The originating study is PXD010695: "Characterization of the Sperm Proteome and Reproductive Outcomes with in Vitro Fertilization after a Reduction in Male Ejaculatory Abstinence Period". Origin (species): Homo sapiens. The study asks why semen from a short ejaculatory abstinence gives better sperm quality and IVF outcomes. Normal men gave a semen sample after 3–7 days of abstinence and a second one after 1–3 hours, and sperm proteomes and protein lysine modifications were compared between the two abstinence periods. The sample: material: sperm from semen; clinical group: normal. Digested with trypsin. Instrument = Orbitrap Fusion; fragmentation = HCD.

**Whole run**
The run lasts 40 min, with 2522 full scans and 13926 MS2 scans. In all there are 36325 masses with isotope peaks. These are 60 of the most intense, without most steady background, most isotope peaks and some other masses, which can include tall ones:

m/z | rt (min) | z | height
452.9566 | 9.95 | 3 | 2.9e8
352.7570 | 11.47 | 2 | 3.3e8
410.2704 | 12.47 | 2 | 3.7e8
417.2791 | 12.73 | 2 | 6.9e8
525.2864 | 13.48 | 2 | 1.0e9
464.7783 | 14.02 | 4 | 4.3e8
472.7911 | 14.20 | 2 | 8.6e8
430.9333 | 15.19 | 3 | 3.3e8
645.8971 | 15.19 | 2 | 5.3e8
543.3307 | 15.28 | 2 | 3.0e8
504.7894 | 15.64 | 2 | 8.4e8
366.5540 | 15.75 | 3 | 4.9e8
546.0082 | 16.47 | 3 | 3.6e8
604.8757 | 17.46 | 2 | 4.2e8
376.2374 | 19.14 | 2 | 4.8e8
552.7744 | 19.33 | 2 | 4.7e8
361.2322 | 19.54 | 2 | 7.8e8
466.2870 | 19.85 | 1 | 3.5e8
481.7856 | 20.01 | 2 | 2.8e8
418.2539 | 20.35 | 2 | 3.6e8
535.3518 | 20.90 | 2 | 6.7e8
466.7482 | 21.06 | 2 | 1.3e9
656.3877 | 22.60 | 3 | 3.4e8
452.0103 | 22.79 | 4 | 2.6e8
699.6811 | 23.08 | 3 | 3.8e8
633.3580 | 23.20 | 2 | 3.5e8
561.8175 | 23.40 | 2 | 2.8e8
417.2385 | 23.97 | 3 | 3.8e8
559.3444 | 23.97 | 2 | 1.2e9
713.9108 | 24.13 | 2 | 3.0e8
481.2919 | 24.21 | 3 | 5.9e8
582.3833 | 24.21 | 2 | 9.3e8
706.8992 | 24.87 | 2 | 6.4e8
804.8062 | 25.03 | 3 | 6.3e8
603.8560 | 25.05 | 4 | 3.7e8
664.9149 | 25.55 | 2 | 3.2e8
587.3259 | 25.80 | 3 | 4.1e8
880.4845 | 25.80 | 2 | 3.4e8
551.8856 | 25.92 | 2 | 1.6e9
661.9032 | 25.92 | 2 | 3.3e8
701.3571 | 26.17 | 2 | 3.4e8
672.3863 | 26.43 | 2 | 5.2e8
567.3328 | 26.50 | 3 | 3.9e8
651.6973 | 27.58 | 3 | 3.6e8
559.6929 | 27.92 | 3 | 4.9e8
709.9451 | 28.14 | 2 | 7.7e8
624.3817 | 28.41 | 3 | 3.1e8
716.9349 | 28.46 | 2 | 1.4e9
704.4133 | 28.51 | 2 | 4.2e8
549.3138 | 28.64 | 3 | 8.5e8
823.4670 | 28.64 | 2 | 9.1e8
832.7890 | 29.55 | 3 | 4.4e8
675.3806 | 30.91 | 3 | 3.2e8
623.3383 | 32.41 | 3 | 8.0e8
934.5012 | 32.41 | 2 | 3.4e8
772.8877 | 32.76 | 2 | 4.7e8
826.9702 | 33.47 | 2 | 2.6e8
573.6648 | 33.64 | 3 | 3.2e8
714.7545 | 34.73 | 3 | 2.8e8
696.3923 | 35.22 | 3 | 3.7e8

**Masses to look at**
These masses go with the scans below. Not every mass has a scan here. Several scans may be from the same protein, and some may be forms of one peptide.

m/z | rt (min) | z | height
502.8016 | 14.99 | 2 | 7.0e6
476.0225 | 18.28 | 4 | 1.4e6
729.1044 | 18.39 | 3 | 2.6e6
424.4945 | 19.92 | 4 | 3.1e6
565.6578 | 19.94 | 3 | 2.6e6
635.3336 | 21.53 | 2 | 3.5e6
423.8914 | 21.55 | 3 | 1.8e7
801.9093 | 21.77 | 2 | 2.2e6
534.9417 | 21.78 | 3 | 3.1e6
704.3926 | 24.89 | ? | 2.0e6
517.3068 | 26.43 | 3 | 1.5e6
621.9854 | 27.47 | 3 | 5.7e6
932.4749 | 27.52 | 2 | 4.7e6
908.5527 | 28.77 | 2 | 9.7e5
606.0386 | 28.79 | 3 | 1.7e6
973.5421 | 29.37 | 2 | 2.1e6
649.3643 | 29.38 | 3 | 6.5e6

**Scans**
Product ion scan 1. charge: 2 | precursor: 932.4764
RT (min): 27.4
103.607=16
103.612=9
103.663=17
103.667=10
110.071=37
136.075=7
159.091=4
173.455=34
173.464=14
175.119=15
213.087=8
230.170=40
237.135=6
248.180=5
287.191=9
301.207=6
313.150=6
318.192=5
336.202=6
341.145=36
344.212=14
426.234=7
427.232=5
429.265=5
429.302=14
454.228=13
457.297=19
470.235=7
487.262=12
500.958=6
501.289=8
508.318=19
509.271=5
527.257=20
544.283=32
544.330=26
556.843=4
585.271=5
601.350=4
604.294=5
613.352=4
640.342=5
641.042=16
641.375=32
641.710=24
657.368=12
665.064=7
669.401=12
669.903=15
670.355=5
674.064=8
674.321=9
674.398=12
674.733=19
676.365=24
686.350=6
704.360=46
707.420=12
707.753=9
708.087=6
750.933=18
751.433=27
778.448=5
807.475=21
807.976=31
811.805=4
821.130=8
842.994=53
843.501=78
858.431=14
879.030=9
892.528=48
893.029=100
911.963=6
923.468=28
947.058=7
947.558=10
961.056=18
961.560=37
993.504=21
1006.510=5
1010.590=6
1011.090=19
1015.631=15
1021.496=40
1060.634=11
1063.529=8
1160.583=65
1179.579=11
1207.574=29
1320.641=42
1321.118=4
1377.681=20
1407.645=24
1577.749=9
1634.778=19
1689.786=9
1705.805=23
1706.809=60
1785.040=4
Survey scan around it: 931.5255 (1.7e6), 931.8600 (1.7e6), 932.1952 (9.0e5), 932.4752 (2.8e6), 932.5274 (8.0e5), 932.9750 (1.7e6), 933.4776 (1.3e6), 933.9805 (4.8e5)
Top candidate: [TMT6plex]-GGLSC[Carbamidomethyl]PGYWLGPGASR
Est. probability: 99%
From: Transmembrane protein 89 (TMEM89, A2RUT3)
Peaks accounted for: 136.075 -> Imm-Y, 159.091 -> Imm-W, 175.119 -> y1, 230.170 -> whole tag, 287.191 -> b1, 313.150 -> PGAS internal, 344.212 -> b2, 429.302 -> a3, 457.297 -> b3, 470.235 -> y5-NH3, 487.262 -> y5, 527.257 -> y6-NH3, 544.283 -> y6, 544.330 -> b4, 640.342 -> y7-NH3, 657.368 -> y7, 676.365 -> a5, 686.350 -> b5-H2O, 704.360 -> b5, 858.431 -> b7, 923.468 -> prec-H2O++, 993.504 -> a8, 1006.510 -> y9, 1021.496 -> b8, 1063.529 -> y10, 1160.583 -> y11, 1179.579 -> a9, 1207.574 -> b9, 1377.681 -> b11, 1407.645 -> y13, 1577.749 -> y15

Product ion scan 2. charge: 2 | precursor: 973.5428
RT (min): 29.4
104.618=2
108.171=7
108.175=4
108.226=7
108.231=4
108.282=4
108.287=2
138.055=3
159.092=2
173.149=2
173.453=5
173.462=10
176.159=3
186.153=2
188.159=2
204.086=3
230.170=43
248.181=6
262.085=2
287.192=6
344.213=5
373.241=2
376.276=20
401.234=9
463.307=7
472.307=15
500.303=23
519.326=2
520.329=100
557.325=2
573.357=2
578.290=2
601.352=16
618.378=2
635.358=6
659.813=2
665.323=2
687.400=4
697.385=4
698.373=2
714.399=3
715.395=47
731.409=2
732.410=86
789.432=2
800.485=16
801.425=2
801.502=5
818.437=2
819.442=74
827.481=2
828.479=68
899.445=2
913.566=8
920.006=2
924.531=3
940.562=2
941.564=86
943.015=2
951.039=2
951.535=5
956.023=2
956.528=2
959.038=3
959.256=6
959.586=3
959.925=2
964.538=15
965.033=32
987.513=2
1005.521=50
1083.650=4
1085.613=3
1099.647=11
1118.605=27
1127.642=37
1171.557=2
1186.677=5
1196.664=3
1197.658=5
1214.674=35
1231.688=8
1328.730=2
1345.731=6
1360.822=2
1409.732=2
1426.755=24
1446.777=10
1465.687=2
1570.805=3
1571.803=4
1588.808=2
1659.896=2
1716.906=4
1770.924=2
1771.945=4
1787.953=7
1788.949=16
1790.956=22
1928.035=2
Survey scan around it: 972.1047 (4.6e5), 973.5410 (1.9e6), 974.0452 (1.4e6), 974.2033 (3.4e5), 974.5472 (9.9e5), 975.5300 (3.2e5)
Top candidate: [TMT6plex]-GGGVTNLLWSPDGSK[TMT6plex]
Est. probability: 99%
From: Aladin (AAAS, Q9NRG9)
Peaks accounted for: 159.092 -> Imm-W, 230.170 -> whole tag, 287.192 -> b1, 344.213 -> b2, 373.241 -> a3, 376.276 -> y1, 401.234 -> b3, 463.307 -> y2, 472.307 -> a4, 500.303 -> b4, 520.329 -> y3, 573.357 -> a5, 601.352 -> b5, 635.358 -> y4, 687.400 -> a6, 697.385 -> b6-H2O, 698.373 -> b6-NH3, 714.399 -> y5-H2O, 715.395 -> b6, 732.410 -> y5, 800.485 -> a7, 801.425 -> y6-H2O, 819.442 -> y6, 828.479 -> b7, 913.566 -> a8, 924.531 -> b8-NH3, 941.564 -> b8, 964.538 -> prec-H2O++, 965.033 -> prec-NH3++, 987.513 -> y7-H2O, 1005.521 -> y7, 1099.647 -> a9, 1118.605 -> y8, 1127.642 -> b9, 1186.677 -> a10, 1196.664 -> b10-H2O, 1197.658 -> b10-NH3, 1214.674 -> b10, 1231.688 -> y9, 1345.731 -> y10, 1409.732 -> b12-NH3, 1426.755 -> b12, 1446.777 -> y11, 1570.805 -> b14, 1571.803 -> b14 iso1, 1659.896 -> y14

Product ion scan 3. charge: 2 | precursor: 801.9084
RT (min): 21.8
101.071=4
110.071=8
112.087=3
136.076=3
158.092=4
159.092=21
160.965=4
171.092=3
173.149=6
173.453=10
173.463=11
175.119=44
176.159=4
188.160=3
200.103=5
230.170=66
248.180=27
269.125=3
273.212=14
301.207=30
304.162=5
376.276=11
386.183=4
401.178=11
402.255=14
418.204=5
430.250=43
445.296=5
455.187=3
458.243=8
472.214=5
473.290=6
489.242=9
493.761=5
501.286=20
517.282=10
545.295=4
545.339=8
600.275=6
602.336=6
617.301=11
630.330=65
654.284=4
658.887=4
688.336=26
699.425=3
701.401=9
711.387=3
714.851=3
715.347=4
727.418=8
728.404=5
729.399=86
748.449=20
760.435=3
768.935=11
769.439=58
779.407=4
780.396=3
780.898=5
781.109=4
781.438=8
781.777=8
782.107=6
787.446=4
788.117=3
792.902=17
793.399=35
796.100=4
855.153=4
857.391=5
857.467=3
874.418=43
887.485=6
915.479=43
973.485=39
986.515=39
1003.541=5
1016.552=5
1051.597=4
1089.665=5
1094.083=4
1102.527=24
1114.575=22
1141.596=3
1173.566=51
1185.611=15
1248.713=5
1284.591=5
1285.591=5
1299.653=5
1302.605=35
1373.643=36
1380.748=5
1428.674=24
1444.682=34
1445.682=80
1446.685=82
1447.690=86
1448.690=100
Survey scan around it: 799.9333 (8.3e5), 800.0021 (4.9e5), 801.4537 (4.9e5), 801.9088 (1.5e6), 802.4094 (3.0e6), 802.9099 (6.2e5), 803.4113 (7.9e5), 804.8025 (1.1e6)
Top candidate: [TMT6plex]-AEAEVWAQANER
Est. probability: 99%
From: Uncharacterized protein C6orf163 (C6orf163, Q5TEZ5)
Peaks accounted for: 101.071 -> Imm-Q, 112.087 -> Imm-R-NH3, 158.092 -> y1-NH3, 159.092 -> Imm-W, 175.119 -> y1, 200.103 -> AQ internal, 230.170 -> whole tag, 273.212 -> a1, 301.207 -> b1, 304.162 -> y2, 386.183 -> WAQ internal, 401.178 -> y3-NH3, 402.255 -> a2, 418.204 -> y3, 430.250 -> b2, 472.214 -> y4-NH3, 473.290 -> a3, 489.242 -> y4, 501.286 -> b3, 600.275 -> y5-NH3, 602.336 -> a4, 617.301 -> y5, 630.330 -> b4, 688.336 -> y6, 701.401 -> a5, 711.387 -> b5-H2O, 729.399 -> b5, 792.902 -> prec-H2O++, 793.399 -> prec-NH3++, 857.391 -> y7-NH3, 874.418 -> y7, 887.485 -> a6, 915.479 -> b6, 973.485 -> y8, 986.515 -> b7, 1102.527 -> y9, 1114.575 -> b8, 1173.566 -> y10, 1185.611 -> b9, 1284.591 -> y11-H2O, 1285.591 -> y11-NH3, 1299.653 -> b10, 1302.605 -> y11

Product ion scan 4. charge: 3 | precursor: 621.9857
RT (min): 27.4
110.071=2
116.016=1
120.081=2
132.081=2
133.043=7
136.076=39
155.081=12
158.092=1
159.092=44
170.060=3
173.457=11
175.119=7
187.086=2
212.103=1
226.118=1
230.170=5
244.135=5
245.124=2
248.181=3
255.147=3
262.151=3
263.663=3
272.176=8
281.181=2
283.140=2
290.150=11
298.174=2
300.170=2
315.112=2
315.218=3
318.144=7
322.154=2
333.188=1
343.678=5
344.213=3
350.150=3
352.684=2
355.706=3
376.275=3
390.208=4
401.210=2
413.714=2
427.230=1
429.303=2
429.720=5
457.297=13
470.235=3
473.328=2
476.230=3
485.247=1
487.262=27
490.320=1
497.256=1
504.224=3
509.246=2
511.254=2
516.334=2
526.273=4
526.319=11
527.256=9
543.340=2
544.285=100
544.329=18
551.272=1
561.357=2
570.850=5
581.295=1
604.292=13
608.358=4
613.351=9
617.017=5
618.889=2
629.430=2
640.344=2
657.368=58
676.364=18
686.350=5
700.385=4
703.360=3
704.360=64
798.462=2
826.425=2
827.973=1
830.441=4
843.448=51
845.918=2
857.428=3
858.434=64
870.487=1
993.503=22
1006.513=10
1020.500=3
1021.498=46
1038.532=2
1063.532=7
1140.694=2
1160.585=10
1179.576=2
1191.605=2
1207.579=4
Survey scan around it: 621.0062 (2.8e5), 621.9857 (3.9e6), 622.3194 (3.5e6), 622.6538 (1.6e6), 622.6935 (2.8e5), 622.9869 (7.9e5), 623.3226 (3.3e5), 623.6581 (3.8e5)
Same neutral mass as scan 1, at another charge and at about the same time. The peaks in common include scan 1's b9, y1, y5, y6, y7, y9, y10 and y11.
Top candidate: [TMT6plex]-GGLSC[Carbamidomethyl]PGYWLGPGASR
Est. probability: 99%
From: Transmembrane protein 89 (TMEM89, A2RUT3)
Peaks accounted for: 133.043 -> Imm-C(cam), 136.076 -> Imm-Y, 155.081 -> PG internal, 158.092 -> y1-NH3, 159.092 -> Imm-W, 175.119 -> y1, 212.103 -> GPG internal, 226.118 -> PGA internal, 230.170 -> whole tag, 244.135 -> y5++, 245.124 -> y2-NH3, 262.151 -> y2, 272.176 -> WL-CO internal, 283.140 -> GPGA internal, 300.170 -> WL internal, 315.112 -> C[Carbamidomethyl]PG internal, 318.144 -> PGY internal, 322.154 -> YW-CO internal, 333.188 -> y3, 344.213 -> b2, 350.150 -> YW internal, 390.208 -> y4, 413.714 -> y8-NH3++, 429.303 -> a3, 457.297 -> b3, 470.235 -> y5-NH3, 487.262 -> y5, 504.224 -> PGYW internal, 516.334 -> a4, 526.273 -> y6-H2O, 526.319 -> b4-H2O, 527.256 -> y6-NH3, 544.285 -> y6, 544.329 -> b4, 640.344 -> y7-NH3, 657.368 -> y7, 676.364 -> a5, 686.350 -> b5-H2O, 704.360 -> b5, 826.425 -> y8-NH3, 830.441 -> a7, 843.448 -> y8, 858.434 -> b7, 993.503 -> a8, 1006.513 -> y9, 1021.498 -> b8, 1063.532 -> y10, 1160.585 -> y11, 1179.576 -> a9, 1207.579 -> b9

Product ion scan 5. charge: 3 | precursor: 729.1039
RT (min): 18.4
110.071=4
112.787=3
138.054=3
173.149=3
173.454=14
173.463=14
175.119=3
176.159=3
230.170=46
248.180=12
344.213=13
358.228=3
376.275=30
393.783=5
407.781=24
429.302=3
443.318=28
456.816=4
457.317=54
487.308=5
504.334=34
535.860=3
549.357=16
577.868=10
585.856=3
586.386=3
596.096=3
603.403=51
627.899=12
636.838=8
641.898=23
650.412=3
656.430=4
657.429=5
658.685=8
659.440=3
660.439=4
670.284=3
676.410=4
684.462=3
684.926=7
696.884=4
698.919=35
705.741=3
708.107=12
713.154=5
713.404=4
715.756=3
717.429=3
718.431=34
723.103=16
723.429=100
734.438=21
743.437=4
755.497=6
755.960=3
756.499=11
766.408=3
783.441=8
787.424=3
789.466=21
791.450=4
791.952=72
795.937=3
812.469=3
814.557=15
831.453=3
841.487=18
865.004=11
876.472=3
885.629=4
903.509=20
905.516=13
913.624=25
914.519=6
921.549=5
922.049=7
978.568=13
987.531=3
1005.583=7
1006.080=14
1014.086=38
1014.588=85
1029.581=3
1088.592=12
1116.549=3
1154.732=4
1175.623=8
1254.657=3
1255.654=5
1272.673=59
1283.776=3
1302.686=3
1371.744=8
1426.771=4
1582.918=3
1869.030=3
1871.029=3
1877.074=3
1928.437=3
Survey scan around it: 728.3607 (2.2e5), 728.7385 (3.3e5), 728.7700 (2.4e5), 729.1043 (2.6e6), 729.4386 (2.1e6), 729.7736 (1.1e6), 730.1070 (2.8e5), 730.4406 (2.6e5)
Top candidate: [TMT6plex]-NLK[TMT6plex]VPSGQNADVQK[TMT6plex]
Est. probability: 99%
From: N-alpha-acetyltransferase 50 (NAA50, Q9GZZ1)
Peaks accounted for: 230.170 -> whole tag, 344.213 -> b1, 376.275 -> y1, 407.781 -> b3++, 429.302 -> a2, 457.317 -> b4++, 487.308 -> y2-NH3, 504.334 -> y2, 549.357 -> b6++, 577.868 -> b7++, 603.403 -> y3, 636.838 -> y10++, 641.898 -> b8++, 698.919 -> b9++, 718.431 -> y4, 723.103 -> prec-H2O+++, 723.429 -> prec-NH3+++, 734.438 -> b10++, 783.441 -> b11-NH3++, 789.466 -> y5, 791.952 -> b11++, 814.557 -> b3, 841.487 -> b12++, 865.004 -> y12++, 885.629 -> a4, 903.509 -> y6, 905.516 -> b13++, 913.624 -> b4, 921.549 -> y13++, 922.049 -> y13++ iso1, 1088.592 -> y8, 1154.732 -> b7, 1175.623 -> y9, 1254.657 -> y10-H2O, 1255.654 -> y10-NH3, 1272.673 -> y10, 1371.744 -> y11

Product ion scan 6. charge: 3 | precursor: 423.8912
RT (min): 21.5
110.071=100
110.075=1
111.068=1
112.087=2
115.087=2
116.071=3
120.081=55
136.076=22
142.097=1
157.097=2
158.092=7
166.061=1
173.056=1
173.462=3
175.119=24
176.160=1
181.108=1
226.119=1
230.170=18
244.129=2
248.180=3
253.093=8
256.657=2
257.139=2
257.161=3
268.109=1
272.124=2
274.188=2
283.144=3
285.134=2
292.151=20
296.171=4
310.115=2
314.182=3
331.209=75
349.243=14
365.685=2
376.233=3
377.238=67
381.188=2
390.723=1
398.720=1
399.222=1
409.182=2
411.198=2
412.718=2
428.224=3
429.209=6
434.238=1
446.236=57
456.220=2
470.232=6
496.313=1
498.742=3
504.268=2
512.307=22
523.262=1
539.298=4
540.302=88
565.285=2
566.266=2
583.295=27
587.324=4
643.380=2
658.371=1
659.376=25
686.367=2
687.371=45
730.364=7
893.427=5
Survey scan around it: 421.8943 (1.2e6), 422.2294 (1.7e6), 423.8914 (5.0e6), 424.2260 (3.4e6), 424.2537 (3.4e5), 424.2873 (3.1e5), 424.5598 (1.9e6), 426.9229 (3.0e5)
Top candidate: [TMT6plex]-FYFHDGVR
Est. probability: 99%
From: Importin-5 (IPO5, O00410)
Peaks accounted for: 110.071 -> Imm-H, 112.087 -> Imm-R-NH3, 120.081 -> Imm-F, 136.076 -> Imm-Y, 157.097 -> GV internal, 158.092 -> y1-NH3, 173.056 -> DG internal, 175.119 -> y1, 230.170 -> whole tag, 253.093 -> HD internal, 257.139 -> FH-CO internal, 257.161 -> y2-NH3, 272.124 -> DGV internal, 274.188 -> y2, 283.144 -> y5-H2O++, 285.134 -> FH internal, 292.151 -> y5++, 310.115 -> HDG internal, 314.182 -> y3-NH3, 331.209 -> y3, 349.243 -> a1, 365.685 -> y6++, 377.238 -> b1, 409.182 -> HDGV internal, 412.718 -> b4++, 428.224 -> y4-H2O, 429.209 -> y4-NH3, 446.236 -> y4, 470.232 -> b5++, 498.742 -> b6++, 512.307 -> a2, 540.302 -> b2, 565.285 -> y5-H2O, 566.266 -> y5-NH3, 583.295 -> y5, 659.376 -> a3, 687.371 -> b3, 730.364 -> y6, 893.427 -> y7

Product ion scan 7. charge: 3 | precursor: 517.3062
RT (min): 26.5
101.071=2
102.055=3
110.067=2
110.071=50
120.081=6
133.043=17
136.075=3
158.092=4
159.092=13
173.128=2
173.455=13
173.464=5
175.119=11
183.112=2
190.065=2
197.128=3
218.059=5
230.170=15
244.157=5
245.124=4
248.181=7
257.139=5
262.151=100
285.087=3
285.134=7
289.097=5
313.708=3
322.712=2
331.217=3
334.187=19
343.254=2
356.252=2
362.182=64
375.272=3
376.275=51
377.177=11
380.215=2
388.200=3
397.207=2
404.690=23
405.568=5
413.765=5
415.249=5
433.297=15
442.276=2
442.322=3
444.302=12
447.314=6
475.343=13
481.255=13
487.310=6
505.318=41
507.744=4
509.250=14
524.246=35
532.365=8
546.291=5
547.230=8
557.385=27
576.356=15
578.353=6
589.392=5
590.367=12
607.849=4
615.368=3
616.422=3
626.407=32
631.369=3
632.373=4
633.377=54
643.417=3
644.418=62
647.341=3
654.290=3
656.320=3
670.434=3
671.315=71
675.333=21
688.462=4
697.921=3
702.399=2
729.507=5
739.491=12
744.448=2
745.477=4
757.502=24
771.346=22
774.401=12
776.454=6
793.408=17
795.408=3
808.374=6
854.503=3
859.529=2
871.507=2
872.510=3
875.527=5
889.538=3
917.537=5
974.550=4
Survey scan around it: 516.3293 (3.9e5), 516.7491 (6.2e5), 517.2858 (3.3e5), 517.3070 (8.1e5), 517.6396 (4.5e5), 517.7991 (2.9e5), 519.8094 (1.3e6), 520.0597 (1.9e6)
Top candidate: [TMT6plex]-TLLSLC[Carbamidomethyl]GAEK[TMT6plex]
Est. probability: 99%
From: Ubiquitin carboxyl-terminal hydrolase 24 (USP24, Q9UPU5)
Peaks accounted for: 102.055 -> Imm-E, 133.043 -> Imm-C(cam), 230.170 -> whole tag, 244.157 -> y2-H2O++, 289.097 -> C[Carbamidomethyl]GA internal, 331.217 -> b1, 376.275 -> y1, 388.200 -> y5-H2O++, 397.207 -> y5++, 444.302 -> b2, 487.310 -> y2-H2O, 505.318 -> y2, 557.385 -> b3, 576.356 -> y3, 615.368 -> y4-H2O, 616.422 -> a4, 626.407 -> b4-H2O, 633.377 -> y4, 644.418 -> b4, 729.507 -> a5, 739.491 -> b5-H2O, 757.502 -> b5, 793.408 -> y5, 889.538 -> a6, 917.537 -> b6, 974.550 -> b7

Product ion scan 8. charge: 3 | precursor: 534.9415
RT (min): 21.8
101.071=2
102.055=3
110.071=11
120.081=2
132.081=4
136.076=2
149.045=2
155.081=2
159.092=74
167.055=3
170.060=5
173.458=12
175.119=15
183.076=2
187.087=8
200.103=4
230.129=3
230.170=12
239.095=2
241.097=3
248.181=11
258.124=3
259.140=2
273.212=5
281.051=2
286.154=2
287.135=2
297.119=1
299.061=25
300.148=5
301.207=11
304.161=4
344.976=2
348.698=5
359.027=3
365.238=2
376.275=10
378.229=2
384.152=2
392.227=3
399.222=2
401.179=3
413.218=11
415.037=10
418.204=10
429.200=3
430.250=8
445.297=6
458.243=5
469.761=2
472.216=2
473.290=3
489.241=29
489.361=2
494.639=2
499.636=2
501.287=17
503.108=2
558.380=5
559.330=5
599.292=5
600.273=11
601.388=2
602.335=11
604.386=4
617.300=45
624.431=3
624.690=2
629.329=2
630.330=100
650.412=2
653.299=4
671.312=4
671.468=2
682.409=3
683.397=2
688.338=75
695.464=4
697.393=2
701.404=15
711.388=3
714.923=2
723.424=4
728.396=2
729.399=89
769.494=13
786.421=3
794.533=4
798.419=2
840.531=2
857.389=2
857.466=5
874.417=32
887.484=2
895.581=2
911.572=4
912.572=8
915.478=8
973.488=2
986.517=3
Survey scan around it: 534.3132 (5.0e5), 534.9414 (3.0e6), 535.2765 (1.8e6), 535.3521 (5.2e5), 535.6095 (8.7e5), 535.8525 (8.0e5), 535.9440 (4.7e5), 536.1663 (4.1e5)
Same neutral mass as scan 3, in a different charge state and at about the same time. Recurring here: scan 3's y1, y2, y3, y4, y5, y6, y7 and y8.
Top candidate: [TMT6plex]-AEAEVWAQANER
Est. probability: 99%
From: Uncharacterized protein C6orf163 (C6orf163, Q5TEZ5)
Peaks accounted for: 101.071 -> Imm-Q, 102.055 -> Imm-E, 159.092 -> Imm-W, 175.119 -> y1, 200.103 -> AQ internal, 230.129 -> WA-CO internal, 230.170 -> whole tag, 258.124 -> WA internal, 273.212 -> a1, 286.154 -> y2-H2O, 287.135 -> y2-NH3, 300.148 -> y5-H2O++, 301.207 -> b1, 304.161 -> y2, 401.179 -> y3-NH3, 418.204 -> y3, 429.200 -> y7-NH3++, 430.250 -> b2, 472.216 -> y4-NH3, 473.290 -> a3, 489.241 -> y4, 501.287 -> b3, 599.292 -> y5-H2O, 600.273 -> y5-NH3, 602.335 -> a4, 617.300 -> y5, 630.330 -> b4, 671.312 -> y6-NH3, 688.338 -> y6, 701.404 -> a5, 711.388 -> b5-H2O, 729.399 -> b5, 857.389 -> y7-NH3, 874.417 -> y7, 887.484 -> a6, 915.478 -> b6, 973.488 -> y8, 986.517 -> b7
Another precursor seems to contribute: [TMT6plex]-APIIAVTR (2+, m/z 535.35): 624.431 -> b4, 695.464 -> b5, 769.494 -> y7, 794.533 -> b6, 895.581 -> b7

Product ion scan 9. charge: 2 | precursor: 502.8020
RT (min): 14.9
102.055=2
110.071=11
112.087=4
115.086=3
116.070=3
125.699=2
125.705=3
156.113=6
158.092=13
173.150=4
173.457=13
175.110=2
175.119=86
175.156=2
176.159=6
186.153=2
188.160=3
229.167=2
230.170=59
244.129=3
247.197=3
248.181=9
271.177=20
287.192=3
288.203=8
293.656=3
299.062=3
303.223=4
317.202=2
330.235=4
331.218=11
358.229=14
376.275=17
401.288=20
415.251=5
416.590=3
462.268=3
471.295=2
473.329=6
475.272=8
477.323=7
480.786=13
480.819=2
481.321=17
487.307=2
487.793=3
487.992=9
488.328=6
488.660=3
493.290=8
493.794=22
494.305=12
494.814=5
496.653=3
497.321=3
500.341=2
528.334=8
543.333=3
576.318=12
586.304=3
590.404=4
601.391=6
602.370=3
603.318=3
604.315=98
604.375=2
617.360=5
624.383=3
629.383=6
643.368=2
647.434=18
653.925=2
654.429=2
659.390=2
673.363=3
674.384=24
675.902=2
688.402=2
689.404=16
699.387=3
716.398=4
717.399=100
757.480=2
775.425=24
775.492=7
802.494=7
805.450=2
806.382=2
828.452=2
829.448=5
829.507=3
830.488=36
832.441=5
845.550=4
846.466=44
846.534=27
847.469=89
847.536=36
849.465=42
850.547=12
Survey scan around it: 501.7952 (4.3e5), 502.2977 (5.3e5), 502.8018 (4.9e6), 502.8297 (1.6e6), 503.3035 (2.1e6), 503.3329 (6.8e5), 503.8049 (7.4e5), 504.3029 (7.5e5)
Top candidate: [TMT6plex]-TGSEIIR
Est. probability: 75%
From: Synaptotagmin-like protein 4 (SYTL4, Q96C24), if the peptide is right
Peaks accounted for: 102.055 -> Imm-E, 112.087 -> Imm-R-NH3, 158.092 -> y1-NH3, 175.119 -> y1, 230.170 -> whole tag, 271.177 -> y2-NH3, 288.203 -> y2, 303.223 -> a1, 331.218 -> b1, 401.288 -> y3, 475.272 -> b3, 493.794 -> prec-H2O++, 576.318 -> a4, 586.304 -> b4-H2O, 604.315 -> b4, 617.360 -> y5, 674.384 -> y6, 689.404 -> a5, 699.387 -> b5-H2O, 717.399 -> b5, 830.488 -> b6

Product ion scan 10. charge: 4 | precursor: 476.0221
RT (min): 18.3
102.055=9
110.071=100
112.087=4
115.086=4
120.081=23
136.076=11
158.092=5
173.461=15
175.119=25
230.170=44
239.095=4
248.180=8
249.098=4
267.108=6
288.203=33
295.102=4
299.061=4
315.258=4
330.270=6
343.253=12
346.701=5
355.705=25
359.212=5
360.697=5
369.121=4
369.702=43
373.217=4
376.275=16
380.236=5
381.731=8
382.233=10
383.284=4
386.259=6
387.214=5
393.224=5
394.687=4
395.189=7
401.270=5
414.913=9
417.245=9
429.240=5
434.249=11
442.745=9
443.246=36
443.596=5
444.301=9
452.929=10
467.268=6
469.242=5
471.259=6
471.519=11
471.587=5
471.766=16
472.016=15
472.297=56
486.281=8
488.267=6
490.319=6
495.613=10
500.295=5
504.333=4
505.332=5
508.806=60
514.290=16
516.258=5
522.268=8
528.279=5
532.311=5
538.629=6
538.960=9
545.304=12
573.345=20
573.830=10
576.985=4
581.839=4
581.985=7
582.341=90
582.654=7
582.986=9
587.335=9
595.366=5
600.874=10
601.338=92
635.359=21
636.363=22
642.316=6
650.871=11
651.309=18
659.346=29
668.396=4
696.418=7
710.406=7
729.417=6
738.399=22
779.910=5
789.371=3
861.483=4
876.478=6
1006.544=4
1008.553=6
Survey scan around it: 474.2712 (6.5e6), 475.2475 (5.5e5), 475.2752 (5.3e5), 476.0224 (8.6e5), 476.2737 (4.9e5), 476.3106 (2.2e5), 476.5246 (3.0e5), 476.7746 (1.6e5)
Top candidate: [TMT6plex]-LEEHFK[TMT6plex]NQELR
Est. probability: 99%
From: Importin-5 (IPO5, O00410)
Peaks accounted for: 102.055 -> Imm-E, 110.071 -> Imm-H, 112.087 -> Imm-R-NH3, 120.081 -> Imm-F, 158.092 -> y1-NH3, 175.119 -> y1, 230.170 -> whole tag, 249.098 -> EH-H2O internal, 267.108 -> EH internal, 288.203 -> y2, 315.258 -> a1, 343.253 -> b1, 360.697 -> b4-H2O++, 369.702 -> b4++, 414.913 -> b6+++, 417.245 -> y3, 434.249 -> y8+++, 444.301 -> a2, 452.929 -> b7+++, 471.519 -> prec-H2O++++, 471.766 -> prec-NH3++++, 472.016 -> prec-NH3++++ iso1, 472.297 -> b2, 495.613 -> b8+++, 500.295 -> y6-NH3++, 505.332 -> FK[TMT6plex] internal, 508.806 -> y6++, 528.279 -> y4-NH3, 538.629 -> b9+++, 538.960 -> b9+++ iso1, 545.304 -> y4, 573.345 -> a3, 573.830 -> y7-NH3++, 582.341 -> y7++, 601.338 -> b3, 642.316 -> y5-NH3, 650.871 -> y8++, 659.346 -> y5, 710.406 -> a4, 738.399 -> b4, 779.910 -> y10++

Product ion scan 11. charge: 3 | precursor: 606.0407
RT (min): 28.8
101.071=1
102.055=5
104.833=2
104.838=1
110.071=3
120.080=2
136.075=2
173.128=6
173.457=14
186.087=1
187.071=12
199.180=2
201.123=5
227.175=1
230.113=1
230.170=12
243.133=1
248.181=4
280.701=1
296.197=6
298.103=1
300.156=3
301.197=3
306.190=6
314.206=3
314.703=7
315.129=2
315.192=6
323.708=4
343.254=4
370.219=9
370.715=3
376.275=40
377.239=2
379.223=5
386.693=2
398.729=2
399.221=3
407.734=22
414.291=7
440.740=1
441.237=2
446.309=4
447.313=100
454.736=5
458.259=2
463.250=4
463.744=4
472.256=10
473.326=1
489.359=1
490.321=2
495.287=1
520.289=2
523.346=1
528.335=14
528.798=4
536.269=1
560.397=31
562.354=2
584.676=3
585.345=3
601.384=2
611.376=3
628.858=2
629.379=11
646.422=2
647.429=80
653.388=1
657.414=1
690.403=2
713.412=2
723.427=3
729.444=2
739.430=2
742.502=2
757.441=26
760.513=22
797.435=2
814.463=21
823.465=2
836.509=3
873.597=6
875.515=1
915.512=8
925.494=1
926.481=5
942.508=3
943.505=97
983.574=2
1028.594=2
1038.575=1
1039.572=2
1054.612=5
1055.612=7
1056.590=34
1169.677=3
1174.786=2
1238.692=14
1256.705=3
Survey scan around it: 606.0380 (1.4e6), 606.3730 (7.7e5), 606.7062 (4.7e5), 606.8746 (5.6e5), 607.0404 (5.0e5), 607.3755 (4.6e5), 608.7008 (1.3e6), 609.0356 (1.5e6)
Top candidate: [TMT6plex]-LANTQGELLSIAK[TMT6plex]
Est. probability: 90%
From: Uncharacterized protein C6orf163 (C6orf163, Q5TEZ5)
Peaks accounted for: 101.071 -> Imm-Q, 102.055 -> Imm-E, 173.128 -> LS-CO internal, 186.087 -> AN internal, 187.071 -> GE internal, 199.180 -> LL-CO internal, 201.123 -> LS internal, 227.175 -> LL internal, 230.113 -> TQ internal, 230.170 -> whole tag, 243.133 -> EL internal, 280.701 -> y3++, 296.197 -> LLS-H2O internal, 300.156 -> GEL internal, 314.206 -> LLS internal, 315.129 -> QGE internal, 343.254 -> b1, 376.275 -> y1, 414.291 -> b2, 447.313 -> y2, 528.335 -> b3, 560.397 -> y3, 601.384 -> a4, 611.376 -> b4-H2O, 629.379 -> b4, 647.429 -> y4, 729.444 -> a5, 739.430 -> b5-H2O, 742.502 -> y5-H2O, 757.441 -> b5, 760.513 -> y5, 797.435 -> b6-NH3, 814.463 -> b6, 873.597 -> y6, 915.512 -> a7, 925.494 -> b7-H2O, 926.481 -> b7-NH3, 943.505 -> b7, 1028.594 -> a8, 1038.575 -> b8-H2O, 1039.572 -> b8-NH3, 1056.590 -> b8, 1169.677 -> b9, 1238.692 -> b10-H2O, 1256.705 -> b10

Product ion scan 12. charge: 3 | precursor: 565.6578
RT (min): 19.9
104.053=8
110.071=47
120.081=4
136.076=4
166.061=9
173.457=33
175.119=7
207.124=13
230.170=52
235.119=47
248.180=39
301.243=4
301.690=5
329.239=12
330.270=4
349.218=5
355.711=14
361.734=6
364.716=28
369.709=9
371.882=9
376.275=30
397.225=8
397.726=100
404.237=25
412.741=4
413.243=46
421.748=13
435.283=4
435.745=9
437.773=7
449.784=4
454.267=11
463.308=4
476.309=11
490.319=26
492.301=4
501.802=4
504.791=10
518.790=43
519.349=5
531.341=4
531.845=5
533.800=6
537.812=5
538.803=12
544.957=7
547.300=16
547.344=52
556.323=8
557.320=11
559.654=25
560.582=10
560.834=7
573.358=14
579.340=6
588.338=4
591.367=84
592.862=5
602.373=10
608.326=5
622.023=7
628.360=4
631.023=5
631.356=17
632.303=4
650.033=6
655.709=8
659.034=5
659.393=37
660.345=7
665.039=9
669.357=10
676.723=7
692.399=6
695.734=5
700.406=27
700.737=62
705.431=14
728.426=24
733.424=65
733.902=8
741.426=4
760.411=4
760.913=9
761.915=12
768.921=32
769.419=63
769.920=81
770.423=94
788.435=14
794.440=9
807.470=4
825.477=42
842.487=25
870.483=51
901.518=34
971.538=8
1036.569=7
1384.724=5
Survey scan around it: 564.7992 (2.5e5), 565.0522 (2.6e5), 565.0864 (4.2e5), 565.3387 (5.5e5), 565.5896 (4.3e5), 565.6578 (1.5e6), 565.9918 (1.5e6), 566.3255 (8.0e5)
Top candidate: [TMT6plex]-VFAWHPHTNK[TMT6plex]
Est. probability: 99%
From: Aladin (AAAS, Q9NRG9)
Peaks accounted for: 110.071 -> Imm-H, 120.081 -> Imm-F, 230.170 -> whole tag, 301.243 -> a1, 329.239 -> b1, 355.711 -> y4-H2O++, 364.716 -> y4++, 376.275 -> y1, 404.237 -> y5-H2O++, 413.243 -> y5++, 435.745 -> b5++, 476.309 -> b2, 490.319 -> y2, 519.349 -> a3, 547.344 -> b3, 559.654 -> prec-H2O+++, 573.358 -> y3-H2O, 591.367 -> y3, 660.345 -> b9++, 705.431 -> a4, 728.426 -> y4, 733.424 -> b4, 807.470 -> y5-H2O, 825.477 -> y5, 842.487 -> a5, 870.483 -> b5

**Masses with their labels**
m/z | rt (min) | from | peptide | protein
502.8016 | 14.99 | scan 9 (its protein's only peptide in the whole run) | [TMT6plex]-TGSEIIR (uncertain) | SYTL4, if the peptide is right (rests on one peptide)
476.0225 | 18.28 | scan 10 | [TMT6plex]-LEEHFK[TMT6plex]NQELR | IPO5
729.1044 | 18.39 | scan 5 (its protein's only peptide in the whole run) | [TMT6plex]-NLK[TMT6plex]VPSGQNADVQK[TMT6plex] | NAA50 (rests on one peptide)
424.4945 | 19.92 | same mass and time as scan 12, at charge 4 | [TMT6plex]-VFAWHPHTNK[TMT6plex] | AAAS
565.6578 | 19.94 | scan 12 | [TMT6plex]-VFAWHPHTNK[TMT6plex] | AAAS
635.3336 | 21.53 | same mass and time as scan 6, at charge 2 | [TMT6plex]-FYFHDGVR | IPO5
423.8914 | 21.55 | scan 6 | [TMT6plex]-FYFHDGVR | IPO5
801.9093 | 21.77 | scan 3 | [TMT6plex]-AEAEVWAQANER | C6orf163
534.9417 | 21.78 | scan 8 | [TMT6plex]-AEAEVWAQANER | C6orf163
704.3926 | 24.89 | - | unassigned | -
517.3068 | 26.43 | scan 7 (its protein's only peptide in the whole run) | [TMT6plex]-TLLSLC[Carbamidomethyl]GAEK[TMT6plex] | USP24 (rests on one peptide)
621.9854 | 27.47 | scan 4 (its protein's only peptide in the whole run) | [TMT6plex]-GGLSC[Carbamidomethyl]PGYWLGPGASR | TMEM89 (rests on one peptide)
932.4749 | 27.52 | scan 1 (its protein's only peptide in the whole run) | [TMT6plex]-GGLSC[Carbamidomethyl]PGYWLGPGASR | TMEM89 (rests on one peptide)
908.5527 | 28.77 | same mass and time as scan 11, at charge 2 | [TMT6plex]-LANTQGELLSIAK[TMT6plex] | C6orf163
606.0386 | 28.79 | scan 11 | [TMT6plex]-LANTQGELLSIAK[TMT6plex] | C6orf163
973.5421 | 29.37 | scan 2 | [TMT6plex]-GGGVTNLLWSPDGSK[TMT6plex] | AAAS
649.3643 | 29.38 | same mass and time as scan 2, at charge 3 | [TMT6plex]-GGGVTNLLWSPDGSK[TMT6plex] | AAAS

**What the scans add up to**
- Scans 2 and 12: 2 peptides of Aladin (AAAS, Q9NRG9). These scans cover residues 156-165 and 287-301 of its 546 residues.
- Scans 3, 8 and 11: 2 peptides of Uncharacterized protein C6orf163 (C6orf163, Q5TEZ5). These scans cover residues 74-85 and 254-266 of its 329 residues.
- Scans 6 and 10: 2 peptides of Importin-5 (IPO5, O00410). These scans cover residues 713-720 and 801-811 of its 1097 residues.